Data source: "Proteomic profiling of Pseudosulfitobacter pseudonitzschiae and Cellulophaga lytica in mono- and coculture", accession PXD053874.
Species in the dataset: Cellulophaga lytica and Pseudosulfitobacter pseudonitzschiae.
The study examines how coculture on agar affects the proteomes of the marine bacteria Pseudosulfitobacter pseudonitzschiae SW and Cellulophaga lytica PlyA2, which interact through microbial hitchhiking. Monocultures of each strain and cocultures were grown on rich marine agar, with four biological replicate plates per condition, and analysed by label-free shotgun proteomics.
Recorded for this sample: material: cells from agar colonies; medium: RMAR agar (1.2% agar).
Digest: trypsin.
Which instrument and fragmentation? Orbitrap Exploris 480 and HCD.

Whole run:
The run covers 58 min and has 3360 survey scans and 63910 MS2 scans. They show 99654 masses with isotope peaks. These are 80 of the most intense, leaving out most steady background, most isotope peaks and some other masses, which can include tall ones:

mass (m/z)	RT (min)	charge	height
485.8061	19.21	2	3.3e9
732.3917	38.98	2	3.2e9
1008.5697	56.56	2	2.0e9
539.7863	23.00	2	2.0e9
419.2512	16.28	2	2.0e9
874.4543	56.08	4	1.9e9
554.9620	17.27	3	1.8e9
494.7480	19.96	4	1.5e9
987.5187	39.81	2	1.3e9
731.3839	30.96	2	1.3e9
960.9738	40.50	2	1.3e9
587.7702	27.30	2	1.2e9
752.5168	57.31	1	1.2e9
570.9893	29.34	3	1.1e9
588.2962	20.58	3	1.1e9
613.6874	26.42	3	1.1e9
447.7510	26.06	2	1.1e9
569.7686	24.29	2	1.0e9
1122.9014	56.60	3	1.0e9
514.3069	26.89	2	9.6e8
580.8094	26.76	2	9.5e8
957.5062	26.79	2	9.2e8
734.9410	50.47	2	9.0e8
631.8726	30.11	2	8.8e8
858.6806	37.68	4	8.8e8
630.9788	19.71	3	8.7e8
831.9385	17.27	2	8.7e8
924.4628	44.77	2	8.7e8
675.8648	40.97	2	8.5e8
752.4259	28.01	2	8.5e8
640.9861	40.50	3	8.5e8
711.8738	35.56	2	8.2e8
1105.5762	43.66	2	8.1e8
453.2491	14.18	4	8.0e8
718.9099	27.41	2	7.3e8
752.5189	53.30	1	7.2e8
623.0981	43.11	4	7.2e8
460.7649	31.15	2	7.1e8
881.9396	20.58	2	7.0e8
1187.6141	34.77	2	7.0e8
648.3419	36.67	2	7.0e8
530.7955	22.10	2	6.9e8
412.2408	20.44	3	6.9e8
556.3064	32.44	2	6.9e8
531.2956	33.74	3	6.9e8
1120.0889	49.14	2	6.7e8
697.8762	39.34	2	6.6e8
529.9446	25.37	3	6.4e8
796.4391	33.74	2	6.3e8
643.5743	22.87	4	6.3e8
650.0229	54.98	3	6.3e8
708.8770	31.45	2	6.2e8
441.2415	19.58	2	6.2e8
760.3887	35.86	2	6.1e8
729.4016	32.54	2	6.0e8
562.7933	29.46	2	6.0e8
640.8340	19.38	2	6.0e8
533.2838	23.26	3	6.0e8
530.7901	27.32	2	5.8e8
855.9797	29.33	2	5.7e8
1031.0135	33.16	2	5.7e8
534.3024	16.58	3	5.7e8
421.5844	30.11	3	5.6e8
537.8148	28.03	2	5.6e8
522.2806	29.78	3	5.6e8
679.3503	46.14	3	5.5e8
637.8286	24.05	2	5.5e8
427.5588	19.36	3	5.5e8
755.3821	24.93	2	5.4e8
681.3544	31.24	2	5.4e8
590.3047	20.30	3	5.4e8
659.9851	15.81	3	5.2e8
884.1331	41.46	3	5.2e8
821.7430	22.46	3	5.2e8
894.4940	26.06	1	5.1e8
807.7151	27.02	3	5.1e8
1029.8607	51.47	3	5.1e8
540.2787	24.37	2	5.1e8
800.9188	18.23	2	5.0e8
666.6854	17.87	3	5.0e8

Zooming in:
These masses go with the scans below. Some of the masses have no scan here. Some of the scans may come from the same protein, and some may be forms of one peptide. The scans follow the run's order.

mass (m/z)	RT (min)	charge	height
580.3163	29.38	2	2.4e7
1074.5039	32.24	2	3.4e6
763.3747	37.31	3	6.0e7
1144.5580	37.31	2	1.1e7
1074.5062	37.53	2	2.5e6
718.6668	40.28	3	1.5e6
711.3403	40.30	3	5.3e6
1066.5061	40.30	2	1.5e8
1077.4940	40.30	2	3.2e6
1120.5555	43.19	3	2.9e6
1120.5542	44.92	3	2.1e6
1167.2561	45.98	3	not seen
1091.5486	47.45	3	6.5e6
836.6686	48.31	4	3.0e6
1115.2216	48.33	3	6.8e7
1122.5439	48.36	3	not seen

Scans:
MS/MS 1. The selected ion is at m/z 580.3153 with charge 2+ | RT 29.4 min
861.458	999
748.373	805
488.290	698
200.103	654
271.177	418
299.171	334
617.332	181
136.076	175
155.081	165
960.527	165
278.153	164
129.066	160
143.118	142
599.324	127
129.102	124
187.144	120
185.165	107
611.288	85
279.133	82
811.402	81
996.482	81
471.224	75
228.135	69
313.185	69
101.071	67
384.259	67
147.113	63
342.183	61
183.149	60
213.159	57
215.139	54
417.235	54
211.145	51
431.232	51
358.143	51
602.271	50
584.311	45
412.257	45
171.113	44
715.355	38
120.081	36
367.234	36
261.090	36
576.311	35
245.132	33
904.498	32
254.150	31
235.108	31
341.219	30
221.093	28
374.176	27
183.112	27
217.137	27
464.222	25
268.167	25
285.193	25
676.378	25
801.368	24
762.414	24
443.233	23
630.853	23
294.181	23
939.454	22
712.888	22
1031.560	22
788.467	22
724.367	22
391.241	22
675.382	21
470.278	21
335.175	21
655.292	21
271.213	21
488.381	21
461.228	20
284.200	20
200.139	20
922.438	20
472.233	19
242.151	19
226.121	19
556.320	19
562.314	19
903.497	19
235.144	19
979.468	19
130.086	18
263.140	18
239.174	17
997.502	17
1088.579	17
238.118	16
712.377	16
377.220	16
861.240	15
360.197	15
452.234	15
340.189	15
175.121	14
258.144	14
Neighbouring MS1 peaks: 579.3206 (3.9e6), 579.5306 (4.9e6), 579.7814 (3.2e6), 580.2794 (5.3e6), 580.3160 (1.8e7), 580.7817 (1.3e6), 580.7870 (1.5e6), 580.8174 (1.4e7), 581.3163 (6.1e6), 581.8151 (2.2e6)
Ion assignments:
147.11 y1+
278.15 y2+
391.24 y3+
488.29 y4+
617.33 y5+
748.37 y6+
861.46 y7+
431.23 y7++
960.53 y8+
1031.56 y9+
1088.58 y10+
129.07 b2+
200.10 b3+
299.17 b4+
412.26 b5+
129.10 y1-H2O+
130.09 y1-NH3+
470.28 y4-H2O+
599.32 y5-H2O+
101.07 a2+
271.18 a4+
384.26 a5+
143.12 internal AV-CO
171.11 internal AV
183.15 internal PI-CO
185.17 internal VI-CO
211.15 internal PI
213.16 internal VI
217.14 internal IM-CO
228.14 internal GAV
245.13 internal IM
261.09 internal ME
340.19 internal EPI
341.22 internal GAVI
342.18 internal PIM
358.14 internal MEP
374.18 internal IME
471.22 internal IMEP
Ranking:
  AGAVIMEPIMK	0.99

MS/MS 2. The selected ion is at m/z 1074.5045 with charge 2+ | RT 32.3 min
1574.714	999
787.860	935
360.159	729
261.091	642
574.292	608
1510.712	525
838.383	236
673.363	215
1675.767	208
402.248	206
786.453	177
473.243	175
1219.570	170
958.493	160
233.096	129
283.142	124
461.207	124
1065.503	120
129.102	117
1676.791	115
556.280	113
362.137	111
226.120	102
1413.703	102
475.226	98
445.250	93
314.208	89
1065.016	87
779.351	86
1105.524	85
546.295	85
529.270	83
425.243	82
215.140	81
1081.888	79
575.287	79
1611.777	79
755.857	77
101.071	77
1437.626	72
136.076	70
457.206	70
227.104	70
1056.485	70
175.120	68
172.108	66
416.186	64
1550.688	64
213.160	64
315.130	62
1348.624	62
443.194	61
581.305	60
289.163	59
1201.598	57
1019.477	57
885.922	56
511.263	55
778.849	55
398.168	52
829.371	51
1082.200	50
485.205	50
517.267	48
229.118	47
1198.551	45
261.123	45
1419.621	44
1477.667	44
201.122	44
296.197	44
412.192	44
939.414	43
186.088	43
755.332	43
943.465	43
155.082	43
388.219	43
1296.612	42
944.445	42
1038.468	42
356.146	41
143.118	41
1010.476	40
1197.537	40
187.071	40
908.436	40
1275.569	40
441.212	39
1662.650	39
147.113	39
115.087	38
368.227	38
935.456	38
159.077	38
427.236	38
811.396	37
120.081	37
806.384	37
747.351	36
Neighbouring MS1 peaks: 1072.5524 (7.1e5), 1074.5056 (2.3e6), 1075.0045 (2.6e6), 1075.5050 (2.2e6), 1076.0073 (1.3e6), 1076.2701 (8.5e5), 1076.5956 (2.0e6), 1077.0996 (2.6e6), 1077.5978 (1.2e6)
Ion assignments:
175.12 y1+
289.16 y2+
402.25 y3+
517.27 y4+
673.36 y6+
786.45 y7+
958.49 y9+
1105.52 y10+
1219.57 y11+
1348.62 y12+
1477.67 y13+
787.86 y14++
1675.77 y15+
838.38 y15++
944.45 y17++
261.09 b2+
360.16 b3+
473.24 b4+
574.29 b5+
1574.71 b14+
1510.71 y14-CH4SO+
755.86 y14-CH4SO++
778.85 y14-H2O++
779.35 y14-NH3++
806.38 y15-CH4SO++
829.37 y15-H2O++
885.92 y16-H2O++
935.46 y17-H2O++
556.28 b5-H2O+
233.10 a2+
445.25 a4+
546.30 a5+
1065.50 parent-H2O++
201.12 internal EV-CO
213.16 internal VL
215.14 internal LT
227.10 internal PE
229.12 internal EV
296.20 internal VLT-H2O
314.21 internal VLT
356.15 internal PEE
Ranking:
  MEVLTPEENM[Oxidation]GDIVGDLNR	0.99

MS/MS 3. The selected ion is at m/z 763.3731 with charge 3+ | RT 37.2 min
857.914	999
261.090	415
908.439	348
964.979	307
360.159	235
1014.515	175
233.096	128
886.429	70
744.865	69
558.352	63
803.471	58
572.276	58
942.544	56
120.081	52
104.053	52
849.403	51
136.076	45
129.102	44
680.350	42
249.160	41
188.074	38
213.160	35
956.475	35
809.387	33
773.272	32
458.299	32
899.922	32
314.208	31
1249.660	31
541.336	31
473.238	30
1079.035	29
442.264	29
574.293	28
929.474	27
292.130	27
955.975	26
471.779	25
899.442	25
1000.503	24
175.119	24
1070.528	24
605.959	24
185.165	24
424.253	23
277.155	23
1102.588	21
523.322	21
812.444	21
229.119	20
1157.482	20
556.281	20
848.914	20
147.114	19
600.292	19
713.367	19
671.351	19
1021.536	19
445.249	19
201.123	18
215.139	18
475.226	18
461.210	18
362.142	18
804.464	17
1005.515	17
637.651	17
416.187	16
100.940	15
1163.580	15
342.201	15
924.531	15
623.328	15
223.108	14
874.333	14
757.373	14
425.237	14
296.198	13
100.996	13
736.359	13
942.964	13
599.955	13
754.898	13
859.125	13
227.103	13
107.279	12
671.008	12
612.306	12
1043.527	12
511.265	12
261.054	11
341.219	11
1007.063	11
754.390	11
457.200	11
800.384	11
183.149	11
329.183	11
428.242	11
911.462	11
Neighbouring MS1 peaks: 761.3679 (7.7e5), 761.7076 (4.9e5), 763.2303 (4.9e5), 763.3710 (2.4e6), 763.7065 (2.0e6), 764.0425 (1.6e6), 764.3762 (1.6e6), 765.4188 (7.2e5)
Compared with scan 2, the neutral mass is about 140.10 Da heavier. Recurring here: that scan's b2+, b3+, b4+, b5+ and y1+. Shifted by that mass, divided by the ion's charge: that scan's y14++ to 857.91 (y15++ here), y15++ to 908.44 (y16++ here), y17++ to 1014.52 (y18++ here).
Ion assignments:
175.12 y1+
558.35 y4+
942.54 y8+
471.78 y8++
623.33 y11++
680.35 y12++
744.87 y13++
809.39 y14++
857.91 y15++
908.44 y16++
964.98 y17++
1014.52 y18++
1079.04 y19++
261.09 b2+
360.16 b3+
473.24 b4+
574.29 b5+
671.35 b6+
800.38 b7+
428.24 y3-NH3+
713.37 y6-NH3+
812.44 y7-NH3+
924.53 y8-H2O+
736.36 y13-NH3++
848.91 y15-H2O++
849.40 y15-NH3++
899.44 y16-H2O++
899.92 y16-NH3++
955.98 y17-H2O++
956.48 y17-NH3++
1005.52 y18-H2O++
1070.53 y19-NH3++
556.28 b5-H2O+
1157.48 b10-NH3+
233.10 a2+
445.25 a4+
757.37 parent-H2O+++
185.17 internal VL-CO
201.12 internal EV-CO
213.16 internal VL
215.14 internal LT
227.10 internal PE
229.12 internal EV
296.20 internal VLT-H2O
314.21 internal VLT
342.20 internal EVL
104.05 immonium M
Ranking:
  MEVLTPEENMGDIVGDLNRR	0.99

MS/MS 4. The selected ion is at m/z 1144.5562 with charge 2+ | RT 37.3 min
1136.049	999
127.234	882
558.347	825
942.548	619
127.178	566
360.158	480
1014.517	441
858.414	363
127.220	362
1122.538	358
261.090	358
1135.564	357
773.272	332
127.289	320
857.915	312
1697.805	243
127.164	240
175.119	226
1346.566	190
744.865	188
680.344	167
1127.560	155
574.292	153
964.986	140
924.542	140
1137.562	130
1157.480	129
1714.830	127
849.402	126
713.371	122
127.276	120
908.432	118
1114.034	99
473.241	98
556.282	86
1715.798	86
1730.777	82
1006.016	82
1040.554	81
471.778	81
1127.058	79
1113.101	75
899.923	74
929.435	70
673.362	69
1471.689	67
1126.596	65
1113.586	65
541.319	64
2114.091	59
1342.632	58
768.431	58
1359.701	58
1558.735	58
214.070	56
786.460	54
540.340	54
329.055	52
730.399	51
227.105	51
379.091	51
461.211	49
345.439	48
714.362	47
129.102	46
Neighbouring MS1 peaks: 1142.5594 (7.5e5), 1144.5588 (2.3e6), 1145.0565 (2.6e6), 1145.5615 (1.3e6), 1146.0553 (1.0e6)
Same neutral mass as scan 3, in a different charge state and at about the same time. Shared peaks include that scan's y4+, y8+, y12++, y13++, y15++, y16++, y17++ and y18++.
Ion assignments:
175.12 y1+
558.35 y4+
673.36 y5+
730.40 y6+
942.55 y8+
1359.70 y12+
680.34 y12++
744.87 y13++
1714.83 y15+
857.92 y15++
908.43 y16++
964.99 y17++
1014.52 y18++
261.09 b2+
360.16 b3+
473.24 b4+
574.29 b5+
929.44 b8+
1346.57 b12+
1558.74 b14+
1730.78 b16+
540.34 y4-H2O+
541.32 y4-NH3+
713.37 y6-NH3+
924.54 y8-H2O+
1040.55 y9-NH3+
1342.63 y12-NH3+
1471.69 y13-NH3+
1697.81 y15-NH3+
849.40 y15-NH3++
899.92 y16-NH3++
1006.02 y18-NH3++
556.28 b5-H2O+
1157.48 b10-NH3+
1135.56 parent-H2O++
1136.05 parent-NH3++
227.11 internal PE
858.41 y15++ isotope
Ranking:
  MEVLTPEENMGDIVGDLNRR	0.99

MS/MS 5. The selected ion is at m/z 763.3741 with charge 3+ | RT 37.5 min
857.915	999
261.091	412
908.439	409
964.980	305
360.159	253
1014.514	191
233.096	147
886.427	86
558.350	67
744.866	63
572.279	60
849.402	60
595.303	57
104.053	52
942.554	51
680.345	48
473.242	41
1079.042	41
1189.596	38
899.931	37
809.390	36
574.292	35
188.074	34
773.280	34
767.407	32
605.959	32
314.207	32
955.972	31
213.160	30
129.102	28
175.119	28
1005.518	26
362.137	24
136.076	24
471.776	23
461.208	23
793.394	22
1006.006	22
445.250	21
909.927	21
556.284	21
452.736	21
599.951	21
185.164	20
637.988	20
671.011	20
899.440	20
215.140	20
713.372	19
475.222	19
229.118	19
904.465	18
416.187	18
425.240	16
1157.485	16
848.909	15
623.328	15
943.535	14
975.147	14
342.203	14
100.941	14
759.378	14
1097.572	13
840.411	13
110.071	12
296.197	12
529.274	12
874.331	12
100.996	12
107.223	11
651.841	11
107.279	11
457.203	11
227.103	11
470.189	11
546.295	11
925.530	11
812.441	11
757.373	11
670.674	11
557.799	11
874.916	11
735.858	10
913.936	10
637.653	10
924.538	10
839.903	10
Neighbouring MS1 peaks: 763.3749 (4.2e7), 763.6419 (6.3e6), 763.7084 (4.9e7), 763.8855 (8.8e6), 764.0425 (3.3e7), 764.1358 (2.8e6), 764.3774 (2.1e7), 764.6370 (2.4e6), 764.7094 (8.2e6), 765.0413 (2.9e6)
The same neutral mass as scan 4, at another charge and at about the same time. Recurring here: scan 4's y4+, y8+, y12++, y13++, y15++, y16++, y17++ and y18++.
Ion assignments:
175.12 y1+
558.35 y4+
942.55 y8+
471.78 y8++
557.80 y10++
623.33 y11++
680.35 y12++
744.87 y13++
809.39 y14++
857.92 y15++
908.44 y16++
964.98 y17++
1014.51 y18++
1079.04 y19++
261.09 b2+
360.16 b3+
473.24 b4+
574.29 b5+
713.37 y6-NH3+
812.44 y7-NH3+
924.54 y8-H2O+
925.53 y8-NH3+
1097.57 y10-NH3+
735.86 y13-H2O++
848.91 y15-H2O++
849.40 y15-NH3++
899.44 y16-H2O++
899.93 y16-NH3++
955.97 y17-H2O++
1005.52 y18-H2O++
1006.01 y18-NH3++
556.28 b5-H2O+
1157.49 b10-NH3+
233.10 a2+
445.25 a4+
546.30 a5+
757.37 parent-H2O+++
185.16 internal VL-CO
213.16 internal VL
215.14 internal LT
227.10 internal PE
229.12 internal EV
296.20 internal VLT-H2O
314.21 internal VLT
342.20 internal EVL
470.19 internal PEEN
104.05 immonium M
Ranking:
  MEVLTPEENMGDIVGDLNRR	0.99

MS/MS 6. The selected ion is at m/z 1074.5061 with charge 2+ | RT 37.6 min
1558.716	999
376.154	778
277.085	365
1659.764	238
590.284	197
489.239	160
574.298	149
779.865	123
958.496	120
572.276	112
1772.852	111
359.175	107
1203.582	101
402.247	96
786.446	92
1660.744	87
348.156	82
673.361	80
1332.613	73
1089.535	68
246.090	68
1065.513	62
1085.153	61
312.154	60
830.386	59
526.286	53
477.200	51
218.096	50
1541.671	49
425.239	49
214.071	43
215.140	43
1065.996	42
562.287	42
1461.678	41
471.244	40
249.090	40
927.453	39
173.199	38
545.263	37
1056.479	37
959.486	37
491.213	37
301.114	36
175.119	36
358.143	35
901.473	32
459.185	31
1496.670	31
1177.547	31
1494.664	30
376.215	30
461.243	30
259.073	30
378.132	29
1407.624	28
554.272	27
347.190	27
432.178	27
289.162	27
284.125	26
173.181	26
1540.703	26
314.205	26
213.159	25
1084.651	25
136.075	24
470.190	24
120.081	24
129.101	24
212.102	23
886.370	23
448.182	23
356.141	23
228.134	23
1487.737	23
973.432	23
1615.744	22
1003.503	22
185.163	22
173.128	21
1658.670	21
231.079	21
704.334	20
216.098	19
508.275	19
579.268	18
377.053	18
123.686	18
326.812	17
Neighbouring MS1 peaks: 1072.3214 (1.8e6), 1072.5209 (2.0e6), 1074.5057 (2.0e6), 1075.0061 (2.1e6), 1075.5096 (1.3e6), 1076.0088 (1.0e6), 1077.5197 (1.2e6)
The same precursor as scan 2, but 5 min later. A modification may sit on another residue here, which would move the fragments between the two sites. The peaks in common include that scan's y1+, y2+, y3+, y6+, y7+ and y9+.
Ion assignments:
175.12 y1+
289.16 y2+
402.25 y3+
574.30 y5+
673.36 y6+
786.45 y7+
901.47 y8+
958.50 y9+
1089.54 y10+
1203.58 y11+
1332.61 y12+
1558.72 y14+
779.87 y14++
1659.76 y15+
830.39 y15++
1772.85 y16+
277.09 b2+
376.15 b3+
489.24 b4+
590.28 b5+
1540.70 y14-H2O+
927.45 y17-H2O++
259.07 b2-H2O+
312.15 b3-CH4SO+
358.14 b3-H2O+
425.24 b4-CH4SO+
526.29 b5-CH4SO+
572.28 b5-H2O+
249.09 a2+
348.16 a3+
461.24 a4+
562.29 a5+
1066.00 parent-NH3++
185.16 internal VL-CO
213.16 internal VL
215.14 internal LT
218.10 internal NM-CO
228.13 internal LN
246.09 internal NM
314.21 internal VLT
470.19 internal PEEN
Ranking:
  M[Oxidation]EVLTPEENMGDIVGDLNR	0.99

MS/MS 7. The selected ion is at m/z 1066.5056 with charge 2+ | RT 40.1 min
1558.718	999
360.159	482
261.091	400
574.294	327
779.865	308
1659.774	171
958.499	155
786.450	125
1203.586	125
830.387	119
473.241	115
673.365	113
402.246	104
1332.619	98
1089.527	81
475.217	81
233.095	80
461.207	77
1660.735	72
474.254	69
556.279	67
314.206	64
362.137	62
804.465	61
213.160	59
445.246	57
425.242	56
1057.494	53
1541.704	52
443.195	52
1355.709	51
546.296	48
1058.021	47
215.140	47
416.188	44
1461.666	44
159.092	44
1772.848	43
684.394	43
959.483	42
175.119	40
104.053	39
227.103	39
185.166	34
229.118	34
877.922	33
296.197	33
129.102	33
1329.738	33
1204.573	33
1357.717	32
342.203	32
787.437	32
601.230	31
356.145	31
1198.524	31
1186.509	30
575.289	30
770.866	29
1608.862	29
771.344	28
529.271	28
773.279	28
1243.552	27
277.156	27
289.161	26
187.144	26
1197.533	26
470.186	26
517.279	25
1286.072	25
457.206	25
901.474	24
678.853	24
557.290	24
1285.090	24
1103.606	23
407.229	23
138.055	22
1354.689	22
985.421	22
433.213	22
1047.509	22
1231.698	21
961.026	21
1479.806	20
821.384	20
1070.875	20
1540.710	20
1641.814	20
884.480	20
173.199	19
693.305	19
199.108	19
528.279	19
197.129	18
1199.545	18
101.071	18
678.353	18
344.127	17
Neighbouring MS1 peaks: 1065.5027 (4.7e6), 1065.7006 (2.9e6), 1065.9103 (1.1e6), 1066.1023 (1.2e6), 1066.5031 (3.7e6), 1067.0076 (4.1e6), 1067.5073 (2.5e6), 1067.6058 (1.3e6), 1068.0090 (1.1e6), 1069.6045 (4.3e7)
Relative to scan 2, this peptide measures about 16.00 Da lighter. The peaks in common include that scan's b5+, y1+, y2+, y3+, y4+, y6+, y7+ and y9+. Moved by the same mass: that scan's b14+ to 1558.72, y10+ to 1089.53, y11+ to 1203.59, y12+ to 1332.62, y13+ to 1461.67.
Ion assignments:
175.12 y1+
289.16 y2+
402.25 y3+
517.28 y4+
673.37 y6+
786.45 y7+
901.47 y8+
958.50 y9+
1089.53 y10+
1203.59 y11+
1332.62 y12+
1461.67 y13+
779.87 y14++
1659.77 y15+
830.39 y15++
1772.85 y16+
261.09 b2+
360.16 b3+
473.24 b4+
574.29 b5+
1558.72 b14+
770.87 y14-H2O++
771.34 y14-NH3++
821.38 y15-H2O++
877.92 y16-H2O++
556.28 b5-H2O+
1540.71 b14-H2O+
1541.70 b14-NH3+
233.10 a2+
445.25 a4+
546.30 a5+
1057.49 parent-H2O++
187.14 internal LT-CO
197.13 internal LT-H2O
199.11 internal TP
215.14 internal LT
227.10 internal PE
229.12 internal EV
296.20 internal VLT-H2O
314.21 internal VLT
342.20 internal EVL
356.15 internal PEE
470.19 internal PEEN
601.23 internal PEENM
104.05 immonium M
Ranking:
  MEVLTPEENMGDIVGDLNR	0.99
Likely also present: VLAQIETFKEGIPFVNLSK (2+, m/z 1067.11): b2+ 213.16, y7+ 804.47, y10+ 1103.61, b12+ 1329.74, y14+ 1608.86

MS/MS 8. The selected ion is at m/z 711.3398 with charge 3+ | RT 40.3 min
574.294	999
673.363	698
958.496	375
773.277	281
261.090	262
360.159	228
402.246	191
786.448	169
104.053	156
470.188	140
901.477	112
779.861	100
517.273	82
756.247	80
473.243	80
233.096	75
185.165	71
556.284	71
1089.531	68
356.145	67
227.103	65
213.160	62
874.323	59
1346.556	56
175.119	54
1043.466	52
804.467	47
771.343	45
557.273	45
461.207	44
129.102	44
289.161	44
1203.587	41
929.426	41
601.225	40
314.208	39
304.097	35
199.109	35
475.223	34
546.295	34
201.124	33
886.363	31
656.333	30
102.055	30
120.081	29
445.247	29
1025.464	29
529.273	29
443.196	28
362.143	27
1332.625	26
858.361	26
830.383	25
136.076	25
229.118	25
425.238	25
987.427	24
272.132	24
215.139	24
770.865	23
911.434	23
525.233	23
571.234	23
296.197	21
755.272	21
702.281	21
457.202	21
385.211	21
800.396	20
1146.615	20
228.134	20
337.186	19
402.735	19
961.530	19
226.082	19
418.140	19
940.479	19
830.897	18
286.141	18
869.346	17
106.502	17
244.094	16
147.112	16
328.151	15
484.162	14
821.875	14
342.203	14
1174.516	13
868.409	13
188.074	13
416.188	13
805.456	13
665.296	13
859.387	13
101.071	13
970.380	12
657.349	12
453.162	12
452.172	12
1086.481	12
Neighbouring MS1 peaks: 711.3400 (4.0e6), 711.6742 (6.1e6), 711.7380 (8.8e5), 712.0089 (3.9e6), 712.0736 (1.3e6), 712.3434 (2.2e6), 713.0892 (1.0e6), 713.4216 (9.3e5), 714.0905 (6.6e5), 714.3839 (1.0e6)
The same neutral mass as scan 7, in a different charge state and at about the same time. Recurring here: that scan's y7+, y8+, y9+, y10+, y11+, y12+, y14++ and y15++.
Ion assignments:
175.12 y1+
289.16 y2+
402.25 y3+
517.27 y4+
673.36 y6+
337.19 y6++
786.45 y7+
901.48 y8+
958.50 y9+
1089.53 y10+
1203.59 y11+
1332.63 y12+
779.86 y14++
830.38 y15++
261.09 b2+
360.16 b3+
473.24 b4+
574.29 b5+
800.40 b7+
929.43 b8+
1043.47 b9+
1174.52 b10+
1346.56 b12+
272.13 y2-NH3+
557.27 y5-NH3+
656.33 y6-NH3+
385.21 y7-NH3++
940.48 y9-H2O+
770.87 y14-H2O++
771.34 y14-NH3++
821.88 y15-NH3++
556.28 b5-H2O+
911.43 b8-H2O+
1025.46 b9-H2O+
233.10 a2+
445.25 a4+
546.30 a5+
185.17 internal VL-CO
199.11 internal TP
201.12 internal EV-CO
213.16 internal VL
215.14 internal LT
226.08 internal EN-H2O
227.10 internal PE
228.13 internal LN
229.12 internal EV
244.09 internal EN
286.14 internal GDI
296.20 internal VLT-H2O
304.10 internal MGD
314.21 internal VLT
328.15 internal TPE
342.20 internal EVL
356.15 internal PEE
418.14 internal NMGD
470.19 internal PEEN
601.23 internal PEENM
102.06 immonium E
104.05 immonium M
Ranking:
  MEVLTPEENMGDIVGDLNR	0.99

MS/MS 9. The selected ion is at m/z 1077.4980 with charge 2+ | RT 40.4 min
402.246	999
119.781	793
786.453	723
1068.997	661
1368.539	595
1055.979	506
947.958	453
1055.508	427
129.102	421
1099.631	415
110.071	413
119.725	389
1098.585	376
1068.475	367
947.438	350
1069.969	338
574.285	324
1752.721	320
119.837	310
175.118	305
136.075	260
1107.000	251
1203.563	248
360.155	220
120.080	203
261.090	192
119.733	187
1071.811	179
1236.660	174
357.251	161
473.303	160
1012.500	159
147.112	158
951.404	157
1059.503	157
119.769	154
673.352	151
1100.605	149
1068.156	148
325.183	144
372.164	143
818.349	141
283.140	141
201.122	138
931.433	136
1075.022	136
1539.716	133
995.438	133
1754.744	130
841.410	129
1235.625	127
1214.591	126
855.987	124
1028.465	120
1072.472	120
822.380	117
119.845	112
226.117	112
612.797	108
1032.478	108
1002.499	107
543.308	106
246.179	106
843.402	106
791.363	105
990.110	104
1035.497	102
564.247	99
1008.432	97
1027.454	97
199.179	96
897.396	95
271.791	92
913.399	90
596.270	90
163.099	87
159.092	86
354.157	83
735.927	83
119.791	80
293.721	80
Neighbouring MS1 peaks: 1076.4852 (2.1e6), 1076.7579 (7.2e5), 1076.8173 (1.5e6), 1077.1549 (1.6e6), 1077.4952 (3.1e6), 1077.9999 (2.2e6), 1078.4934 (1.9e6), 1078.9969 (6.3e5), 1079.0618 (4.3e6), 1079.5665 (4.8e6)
Compared with scan 8, this peptide measures about 21.98 Da heavier. The peaks in common include scan 8's b2+, b3+, b5+, y1+, y3+, y6+, y7+ and y11+. Moved by the same mass: that scan's b7+ to 822.38, b8+ to 951.40, b12+ to 1368.54.
Ion assignments:
175.12 y1+
402.25 y3+
673.35 y6+
786.45 y7+
1203.56 y11+
947.44 y17++
261.09 b2+
360.16 b3+
574.29 b5+
822.38 b7+
951.40 b8+
1368.54 b12+
1752.72 b16+
1068.48 parent-H2O++
1069.00 parent-NH3++
Ranking:
  MEVLTPEENMGDIVGDLNR with a sodium ion in place of a proton (+21.982 Da) (unlocalised)	0.90

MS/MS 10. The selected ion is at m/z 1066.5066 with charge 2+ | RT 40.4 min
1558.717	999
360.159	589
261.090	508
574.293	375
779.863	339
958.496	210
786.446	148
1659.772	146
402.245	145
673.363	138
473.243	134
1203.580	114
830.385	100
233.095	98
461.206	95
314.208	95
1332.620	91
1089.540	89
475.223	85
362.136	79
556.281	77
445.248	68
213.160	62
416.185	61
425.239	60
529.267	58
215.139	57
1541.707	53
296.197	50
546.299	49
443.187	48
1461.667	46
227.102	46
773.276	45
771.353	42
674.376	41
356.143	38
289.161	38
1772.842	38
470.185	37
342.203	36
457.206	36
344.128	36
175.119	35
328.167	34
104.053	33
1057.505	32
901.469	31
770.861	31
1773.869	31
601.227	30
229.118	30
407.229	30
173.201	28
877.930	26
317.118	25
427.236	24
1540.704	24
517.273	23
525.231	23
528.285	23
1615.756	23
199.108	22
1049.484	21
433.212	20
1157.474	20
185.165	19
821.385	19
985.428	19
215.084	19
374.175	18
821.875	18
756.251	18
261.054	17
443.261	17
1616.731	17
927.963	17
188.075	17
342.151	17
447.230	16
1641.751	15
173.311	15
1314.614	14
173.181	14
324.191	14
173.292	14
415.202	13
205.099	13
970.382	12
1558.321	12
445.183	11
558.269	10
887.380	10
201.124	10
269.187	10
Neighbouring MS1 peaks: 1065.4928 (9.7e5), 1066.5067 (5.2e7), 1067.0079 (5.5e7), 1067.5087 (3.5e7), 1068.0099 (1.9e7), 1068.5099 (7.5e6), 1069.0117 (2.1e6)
Same neutral mass as scan 8, in a different charge state and at about the same time. Recurring here: scan 8's y7+, y8+, y9+, y10+, y11+, y12+, y14++ and y15++.
Ion assignments:
175.12 y1+
289.16 y2+
402.25 y3+
517.27 y4+
673.36 y6+
786.45 y7+
901.47 y8+
958.50 y9+
1089.54 y10+
1203.58 y11+
1332.62 y12+
1461.67 y13+
779.86 y14++
1659.77 y15+
830.39 y15++
1772.84 y16+
261.09 b2+
360.16 b3+
473.24 b4+
574.29 b5+
1558.72 b14+
1314.61 y12-H2O+
770.86 y14-H2O++
771.35 y14-NH3++
1641.75 y15-H2O+
821.39 y15-H2O++
821.88 y15-NH3++
877.93 y16-H2O++
342.15 b3-H2O+
556.28 b5-H2O+
1157.47 b10-NH3+
1540.70 b14-H2O+
233.10 a2+
445.25 a4+
546.30 a5+
1057.51 parent-H2O++
185.17 internal VL-CO
199.11 internal TP
201.12 internal EV-CO
213.16 internal VL
215.14 internal LT
227.10 internal PE
229.12 internal EV
296.20 internal VLT-H2O
314.21 internal VLT
324.19 internal EVL-H2O
342.20 internal EVL
356.14 internal PEE
470.19 internal PEEN
601.23 internal PEENM
104.05 immonium M
Ranking:
  MEVLTPEENMGDIVGDLNR	0.99

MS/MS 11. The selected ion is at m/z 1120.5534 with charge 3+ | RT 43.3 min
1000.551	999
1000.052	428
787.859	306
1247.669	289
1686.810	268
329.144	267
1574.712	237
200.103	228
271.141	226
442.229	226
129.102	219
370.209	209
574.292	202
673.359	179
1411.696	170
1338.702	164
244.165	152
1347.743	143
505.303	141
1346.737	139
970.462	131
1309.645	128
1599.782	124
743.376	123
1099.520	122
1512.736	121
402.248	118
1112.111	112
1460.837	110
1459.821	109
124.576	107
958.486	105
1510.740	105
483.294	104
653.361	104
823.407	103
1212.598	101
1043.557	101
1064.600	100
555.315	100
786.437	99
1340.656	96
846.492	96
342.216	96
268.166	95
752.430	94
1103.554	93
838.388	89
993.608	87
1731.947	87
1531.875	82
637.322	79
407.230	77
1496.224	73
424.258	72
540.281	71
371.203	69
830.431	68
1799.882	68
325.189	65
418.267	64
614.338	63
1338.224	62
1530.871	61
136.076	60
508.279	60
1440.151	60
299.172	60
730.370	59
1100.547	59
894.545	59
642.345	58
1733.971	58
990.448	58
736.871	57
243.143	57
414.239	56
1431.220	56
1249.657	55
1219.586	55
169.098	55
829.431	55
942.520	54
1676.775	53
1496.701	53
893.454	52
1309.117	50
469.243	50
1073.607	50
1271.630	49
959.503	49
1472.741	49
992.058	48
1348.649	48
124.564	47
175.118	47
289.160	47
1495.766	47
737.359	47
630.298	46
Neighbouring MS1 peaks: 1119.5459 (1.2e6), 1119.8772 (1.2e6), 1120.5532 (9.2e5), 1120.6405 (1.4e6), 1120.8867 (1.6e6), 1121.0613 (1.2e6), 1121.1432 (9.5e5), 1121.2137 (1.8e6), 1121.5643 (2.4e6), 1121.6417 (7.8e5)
Against scan 6, the neutral mass is about 1211.64 Da heavier. Recurring here: scan 6's y1+, y2+, y3+, y5+, y6+, y7+ and y9+.
Ion assignments:
175.12 y1+
289.16 y2+
402.25 y3+
574.29 y5+
673.36 y6+
786.44 y7+
958.49 y9+
1219.59 y11+
1574.71 y14+
787.86 y14++
838.39 y15++
1309.12 y23++
200.10 b3+
271.14 b4+
370.21 b5+
483.29 b6+
614.34 b7+
743.38 b8+
1472.74 b14+
736.87 b14++
893.45 b17++
442.23 y8-H2O++
243.14 a4+
342.22 a5+
299.17 internal AGAV
Ranking:
  AAGAVIMEPIMKMEVLTPEENM[Oxidation]GDIVGDLNR	0.99
Likely also present: AQELLSSTAQLEFWETYPK (2+, m/z 1121.06): y2+ 244.17, b3+ 329.14, y3+ 407.23, y4+ 508.28, b5+ 555.32, y5+ 637.32, b6+ 642.35, b8+ 830.43, y7+ 970.46, y9+ 1212.60, y10+ 1340.66, y11+ 1411.70, y12+ 1512.74, y14+ 1686.81, y15+ 1799.88

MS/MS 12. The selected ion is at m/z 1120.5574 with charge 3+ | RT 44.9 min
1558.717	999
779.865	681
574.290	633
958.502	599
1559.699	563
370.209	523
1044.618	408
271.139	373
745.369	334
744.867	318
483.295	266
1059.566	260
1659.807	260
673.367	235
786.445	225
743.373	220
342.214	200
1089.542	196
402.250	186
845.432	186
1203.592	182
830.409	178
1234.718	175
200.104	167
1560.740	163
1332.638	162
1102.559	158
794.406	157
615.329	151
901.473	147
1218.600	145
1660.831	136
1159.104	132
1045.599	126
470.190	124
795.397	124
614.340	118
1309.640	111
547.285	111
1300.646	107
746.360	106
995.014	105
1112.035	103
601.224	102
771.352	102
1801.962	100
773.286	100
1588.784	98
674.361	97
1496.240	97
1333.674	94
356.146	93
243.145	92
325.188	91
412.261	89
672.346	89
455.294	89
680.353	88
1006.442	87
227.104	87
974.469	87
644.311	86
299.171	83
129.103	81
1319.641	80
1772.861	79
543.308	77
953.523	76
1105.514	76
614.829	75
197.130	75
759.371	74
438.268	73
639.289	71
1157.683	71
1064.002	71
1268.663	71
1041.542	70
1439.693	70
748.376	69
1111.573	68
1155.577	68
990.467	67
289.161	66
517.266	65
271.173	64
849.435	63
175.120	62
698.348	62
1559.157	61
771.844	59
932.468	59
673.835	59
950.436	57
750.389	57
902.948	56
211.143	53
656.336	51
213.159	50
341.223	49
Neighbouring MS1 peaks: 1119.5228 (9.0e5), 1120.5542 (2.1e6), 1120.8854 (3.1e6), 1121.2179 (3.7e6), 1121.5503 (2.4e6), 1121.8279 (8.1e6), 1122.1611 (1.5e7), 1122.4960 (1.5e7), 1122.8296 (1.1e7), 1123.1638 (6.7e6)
The same precursor as scan 11, but 2 min later. A modification may sit on another residue here, which would move the fragments between the two sites. The peaks in common include scan 11's b8+, y1+, y2+, y3+, y5+, y6+, y7+ and y9+.
Ion assignments:
175.12 y1+
289.16 y2+
402.25 y3+
517.27 y4+
574.29 y5+
673.37 y6+
786.45 y7+
901.47 y8+
958.50 y9+
1089.54 y10+
1203.59 y11+
1332.64 y12+
1558.72 y14+
779.87 y14++
1772.86 y16+
200.10 b3+
271.14 b4+
370.21 b5+
483.30 b6+
614.34 b7+
743.37 b8+
953.52 b10+
614.83 b12++
680.35 b13++
744.87 b14++
794.41 b15++
1801.96 b17+
656.34 y6-NH3+
771.35 y14-NH3++
1300.65 y23-NH3++
243.15 a4+
342.21 a5+
211.14 internal PI
227.10 internal EP
299.17 internal AGAV
341.22 internal GAVI
356.15 internal PEE
470.19 internal PEEN
746.36 internal PIM[Oxidation]KME
745.37 b14++ isotope
Ranking:
  AAGAVIMEPIM[Oxidation]KMEVLTPEENMGDIVGDLNR	0.60
  AAGAVIMEPIMKM[Oxidation]EVLTPEENMGDIVGDLNR	0.40

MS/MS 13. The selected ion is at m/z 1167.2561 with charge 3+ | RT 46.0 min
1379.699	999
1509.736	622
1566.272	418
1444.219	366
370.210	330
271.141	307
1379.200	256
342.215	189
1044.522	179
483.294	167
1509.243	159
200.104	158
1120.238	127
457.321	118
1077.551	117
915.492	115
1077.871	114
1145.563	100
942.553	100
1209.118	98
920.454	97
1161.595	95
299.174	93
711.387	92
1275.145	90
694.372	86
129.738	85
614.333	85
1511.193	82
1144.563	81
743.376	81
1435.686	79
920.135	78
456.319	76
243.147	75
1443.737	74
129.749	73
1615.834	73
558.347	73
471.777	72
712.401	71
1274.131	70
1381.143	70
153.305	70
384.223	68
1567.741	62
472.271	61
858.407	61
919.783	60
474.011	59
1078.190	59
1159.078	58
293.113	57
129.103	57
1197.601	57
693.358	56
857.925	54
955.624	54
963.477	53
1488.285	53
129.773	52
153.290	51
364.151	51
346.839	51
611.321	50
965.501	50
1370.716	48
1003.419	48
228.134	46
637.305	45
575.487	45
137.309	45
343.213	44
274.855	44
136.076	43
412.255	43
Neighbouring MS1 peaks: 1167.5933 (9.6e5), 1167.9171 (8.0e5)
Relative to scan 5, this peptide measures about 1211.65 Da heavier. Recurring here: scan 5's y4+, y8+, y8++ and y15++.
Ion assignments:
558.35 y4+
942.55 y8+
471.78 y8++
857.93 y15++
1144.56 y20++
1274.13 y22++
1379.20 y24++
1443.74 y25++
1509.24 y26++
200.10 b3+
271.14 b4+
370.21 b5+
483.29 b6+
614.33 b7+
743.38 b8+
243.15 a4+
342.22 a5+
1161.60 parent-NH3+++
228.13 internal GAV
299.17 internal AGAV
Ranking:
  AAGAVIMEPIMKMEVLTPEENMGDIVGDLNRR	0.90

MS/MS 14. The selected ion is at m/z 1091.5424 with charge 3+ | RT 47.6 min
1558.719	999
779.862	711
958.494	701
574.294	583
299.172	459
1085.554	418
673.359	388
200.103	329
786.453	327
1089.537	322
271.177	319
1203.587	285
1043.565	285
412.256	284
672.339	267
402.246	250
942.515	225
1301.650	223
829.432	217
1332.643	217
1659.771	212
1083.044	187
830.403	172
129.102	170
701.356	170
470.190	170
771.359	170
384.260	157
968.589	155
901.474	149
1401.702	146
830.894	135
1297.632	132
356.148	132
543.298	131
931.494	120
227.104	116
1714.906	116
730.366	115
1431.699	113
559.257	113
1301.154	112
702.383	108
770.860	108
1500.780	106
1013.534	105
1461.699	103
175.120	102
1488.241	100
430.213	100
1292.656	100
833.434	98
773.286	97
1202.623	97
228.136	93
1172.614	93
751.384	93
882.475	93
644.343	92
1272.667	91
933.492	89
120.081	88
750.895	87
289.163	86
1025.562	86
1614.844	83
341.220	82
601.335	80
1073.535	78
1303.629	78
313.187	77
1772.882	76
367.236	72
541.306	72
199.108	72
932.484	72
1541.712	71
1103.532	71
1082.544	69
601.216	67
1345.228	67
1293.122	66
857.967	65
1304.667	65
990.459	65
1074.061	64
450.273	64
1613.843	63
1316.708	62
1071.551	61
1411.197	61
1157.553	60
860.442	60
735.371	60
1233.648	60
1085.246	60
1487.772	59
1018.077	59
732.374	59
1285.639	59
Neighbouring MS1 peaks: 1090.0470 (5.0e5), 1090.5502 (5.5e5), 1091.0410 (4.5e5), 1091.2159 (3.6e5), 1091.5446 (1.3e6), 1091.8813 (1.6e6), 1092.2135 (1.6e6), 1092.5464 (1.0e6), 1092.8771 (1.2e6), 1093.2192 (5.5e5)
Against scan 10, the neutral mass is about 1140.61 Da heavier. Shared peaks include scan 10's y7+, y8+, y9+, y10+, y11+, y12+, y14++ and y15+. Shifted by that mass: that scan's b2+ to 1401.70 (b13+ here), b3+ to 1500.78 (b14+ here), b4+ to 1613.84 (b15+ here), b5+ to 1714.91 (b16+ here).
Ion assignments:
175.12 y1+
289.16 y2+
402.25 y3+
574.29 y5+
673.36 y6+
786.45 y7+
901.47 y8+
958.49 y9+
1089.54 y10+
1203.59 y11+
1332.64 y12+
1558.72 y14+
779.86 y14++
1659.77 y15+
1772.88 y16+
1301.15 y23++
200.10 b3+
299.17 b4+
412.26 b5+
543.30 b6+
672.34 b7+
882.48 b9+
1013.53 b10+
1272.67 b12+
1401.70 b13+
701.36 b13++
1500.78 b14+
750.90 b14++
1613.84 b15+
1714.91 b16+
857.97 b16++
1541.71 y14-NH3+
770.86 y14-H2O++
771.36 y14-NH3++
751.38 b8-H2O+
271.18 a4+
384.26 a5+
644.34 a7+
1085.55 parent-H2O+++
199.11 internal TP
227.10 internal EP
228.14 internal LN
341.22 internal GAVI
356.15 internal PEE
470.19 internal PEEN
730.37 internal PIMKME
1301.65 y23++ isotope
1614.84 b15+ isotope
Ranking:
  AGAVIMEPIMKMEVLTPEENMGDIVGDLNR	0.99

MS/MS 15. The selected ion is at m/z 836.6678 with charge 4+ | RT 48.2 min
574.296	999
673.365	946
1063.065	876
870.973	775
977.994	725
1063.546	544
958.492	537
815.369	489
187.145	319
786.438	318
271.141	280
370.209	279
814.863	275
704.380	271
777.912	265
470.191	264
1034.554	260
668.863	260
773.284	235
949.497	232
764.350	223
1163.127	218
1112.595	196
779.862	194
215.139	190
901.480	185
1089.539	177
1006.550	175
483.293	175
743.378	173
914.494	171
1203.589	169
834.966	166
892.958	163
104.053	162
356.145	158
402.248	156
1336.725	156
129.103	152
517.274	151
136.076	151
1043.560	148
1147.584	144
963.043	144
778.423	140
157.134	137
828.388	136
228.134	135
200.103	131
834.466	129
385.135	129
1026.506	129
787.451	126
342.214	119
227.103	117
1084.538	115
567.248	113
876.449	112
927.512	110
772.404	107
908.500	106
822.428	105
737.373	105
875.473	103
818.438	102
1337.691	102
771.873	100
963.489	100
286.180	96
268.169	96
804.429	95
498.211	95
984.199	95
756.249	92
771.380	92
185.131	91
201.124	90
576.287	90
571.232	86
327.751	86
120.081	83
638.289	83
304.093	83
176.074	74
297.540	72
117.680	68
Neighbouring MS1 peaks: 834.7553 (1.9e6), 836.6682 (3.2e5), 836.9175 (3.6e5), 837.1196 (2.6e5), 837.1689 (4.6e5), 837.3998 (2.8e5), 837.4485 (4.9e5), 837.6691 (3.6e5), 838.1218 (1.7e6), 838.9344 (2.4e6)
Compared with scan 11, this peptide measures about 16.00 Da lighter. The peaks in common include that scan's b4+, b5+, b6+, b8+, y3+, y5+, y6+ and y9+. Moved by the same mass, divided by the ion's charge: scan 11's y11+ to 1203.59, y14++ to 779.86.
Ion assignments:
402.25 y3+
517.27 y4+
574.30 y5+
673.37 y6+
901.48 y8+
958.49 y9+
1089.54 y10+
1203.59 y11+
779.86 y14++
200.10 b3+
271.14 b4+
370.21 b5+
483.29 b6+
743.38 b8+
822.43 b9-H2O+
342.21 a5+
228.13 internal GAV
356.15 internal PEE
470.19 internal PEEN
104.05 immonium M
Ranking:
  AAGAVIMEPIMKMEVLTPEENMGDIVGDLNR	0.99

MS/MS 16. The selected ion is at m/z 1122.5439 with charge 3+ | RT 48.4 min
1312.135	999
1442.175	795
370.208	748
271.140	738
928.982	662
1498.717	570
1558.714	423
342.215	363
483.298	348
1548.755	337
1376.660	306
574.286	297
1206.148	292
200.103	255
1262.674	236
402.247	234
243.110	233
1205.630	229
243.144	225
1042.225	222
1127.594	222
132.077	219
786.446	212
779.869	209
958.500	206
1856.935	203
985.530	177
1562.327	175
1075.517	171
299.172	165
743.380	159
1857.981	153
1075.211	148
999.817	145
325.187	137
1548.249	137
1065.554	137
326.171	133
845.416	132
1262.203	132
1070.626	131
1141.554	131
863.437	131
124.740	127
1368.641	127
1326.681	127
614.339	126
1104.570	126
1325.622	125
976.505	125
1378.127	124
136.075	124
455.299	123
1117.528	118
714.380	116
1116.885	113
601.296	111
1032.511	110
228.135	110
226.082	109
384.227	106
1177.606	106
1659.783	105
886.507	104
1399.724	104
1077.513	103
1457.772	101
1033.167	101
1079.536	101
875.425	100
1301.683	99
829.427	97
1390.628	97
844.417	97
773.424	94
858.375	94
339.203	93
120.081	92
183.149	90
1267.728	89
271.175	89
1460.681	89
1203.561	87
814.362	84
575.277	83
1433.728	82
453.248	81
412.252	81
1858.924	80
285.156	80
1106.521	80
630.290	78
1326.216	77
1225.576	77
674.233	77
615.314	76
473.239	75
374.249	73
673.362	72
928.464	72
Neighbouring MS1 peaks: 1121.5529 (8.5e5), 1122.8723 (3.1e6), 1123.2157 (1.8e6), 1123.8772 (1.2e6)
Against scan 15, this peptide measures about 21.97 Da heavier. The peaks in common include scan 15's b5+, b6+, b8+, y3+, y5+, y6+, y9+ and y14++.
Ion assignments:
402.25 y3+
574.29 y5+
673.36 y6+
786.45 y7+
958.50 y9+
1203.56 y11+
1558.71 y14+
779.87 y14++
1659.78 y15+
1077.51 y19++
1141.55 y20++
1312.14 y23++
1376.66 y24++
1442.18 y25++
1498.72 y26++
1548.25 y27++
200.10 b3+
271.14 b4+
370.21 b5+
483.30 b6+
614.34 b7+
743.38 b8+
1326.68 b13-NH3+
845.42 b16-NH3++
243.14 a4+
342.22 a5+
455.30 a6+
1116.89 parent-NH3+++
228.14 internal LN
299.17 internal AGAV
1548.76 y27++ isotope
Ranking:
  AAGAVIMEPIMKMEVLTPEENMGDIVGDLNR and a sodium ion in place of a proton (+21.982 Da), position not fixed by the fragments	0.90

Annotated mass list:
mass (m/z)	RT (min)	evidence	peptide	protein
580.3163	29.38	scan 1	AGAVIMEPIMK	fusA
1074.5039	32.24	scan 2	MEVLTPEENM[Oxidation]GDIVGDLNR	fusA
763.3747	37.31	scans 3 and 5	MEVLTPEENMGDIVGDLNRR	fusA
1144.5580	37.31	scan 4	MEVLTPEENMGDIVGDLNRR	fusA
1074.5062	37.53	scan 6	M[Oxidation]EVLTPEENMGDIVGDLNR	fusA
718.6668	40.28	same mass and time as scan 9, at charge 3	MEVLTPEENMGDIVGDLNR, carrying a sodium ion in place of a proton (+21.982 Da) at an undetermined site	fusA
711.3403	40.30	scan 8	MEVLTPEENMGDIVGDLNR	fusA
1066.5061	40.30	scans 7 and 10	MEVLTPEENMGDIVGDLNR	fusA
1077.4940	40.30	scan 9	MEVLTPEENMGDIVGDLNR with a sodium ion in place of a proton (+21.982 Da) (unlocalised)	fusA
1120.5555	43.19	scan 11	AAGAVIMEPIMKMEVLTPEENM[Oxidation]GDIVGDLNR	fusA
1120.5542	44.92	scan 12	AAGAVIMEPIM[Oxidation]KMEVLTPEENMGDIVGDLNR (site uncertain)	fusA
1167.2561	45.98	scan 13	AAGAVIMEPIMKMEVLTPEENMGDIVGDLNRR	fusA
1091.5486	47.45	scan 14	AGAVIMEPIMKMEVLTPEENMGDIVGDLNR	fusA
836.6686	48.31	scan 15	AAGAVIMEPIMKMEVLTPEENMGDIVGDLNR	fusA
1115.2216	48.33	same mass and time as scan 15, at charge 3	AAGAVIMEPIMKMEVLTPEENMGDIVGDLNR	fusA
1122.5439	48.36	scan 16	AAGAVIMEPIMKMEVLTPEENMGDIVGDLNR and a sodium ion in place of a proton (+21.982 Da), position not fixed by the fragments	fusA

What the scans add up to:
- Scans 1, 2, 3, 4, 5, 6, 7, 8, 9, 10, 11, 12, 13, 14, 15 and 16: 6 peptides of Elongation factor G (fusA, F0REZ0). These scans cover residues 610-641 of its 710 residues.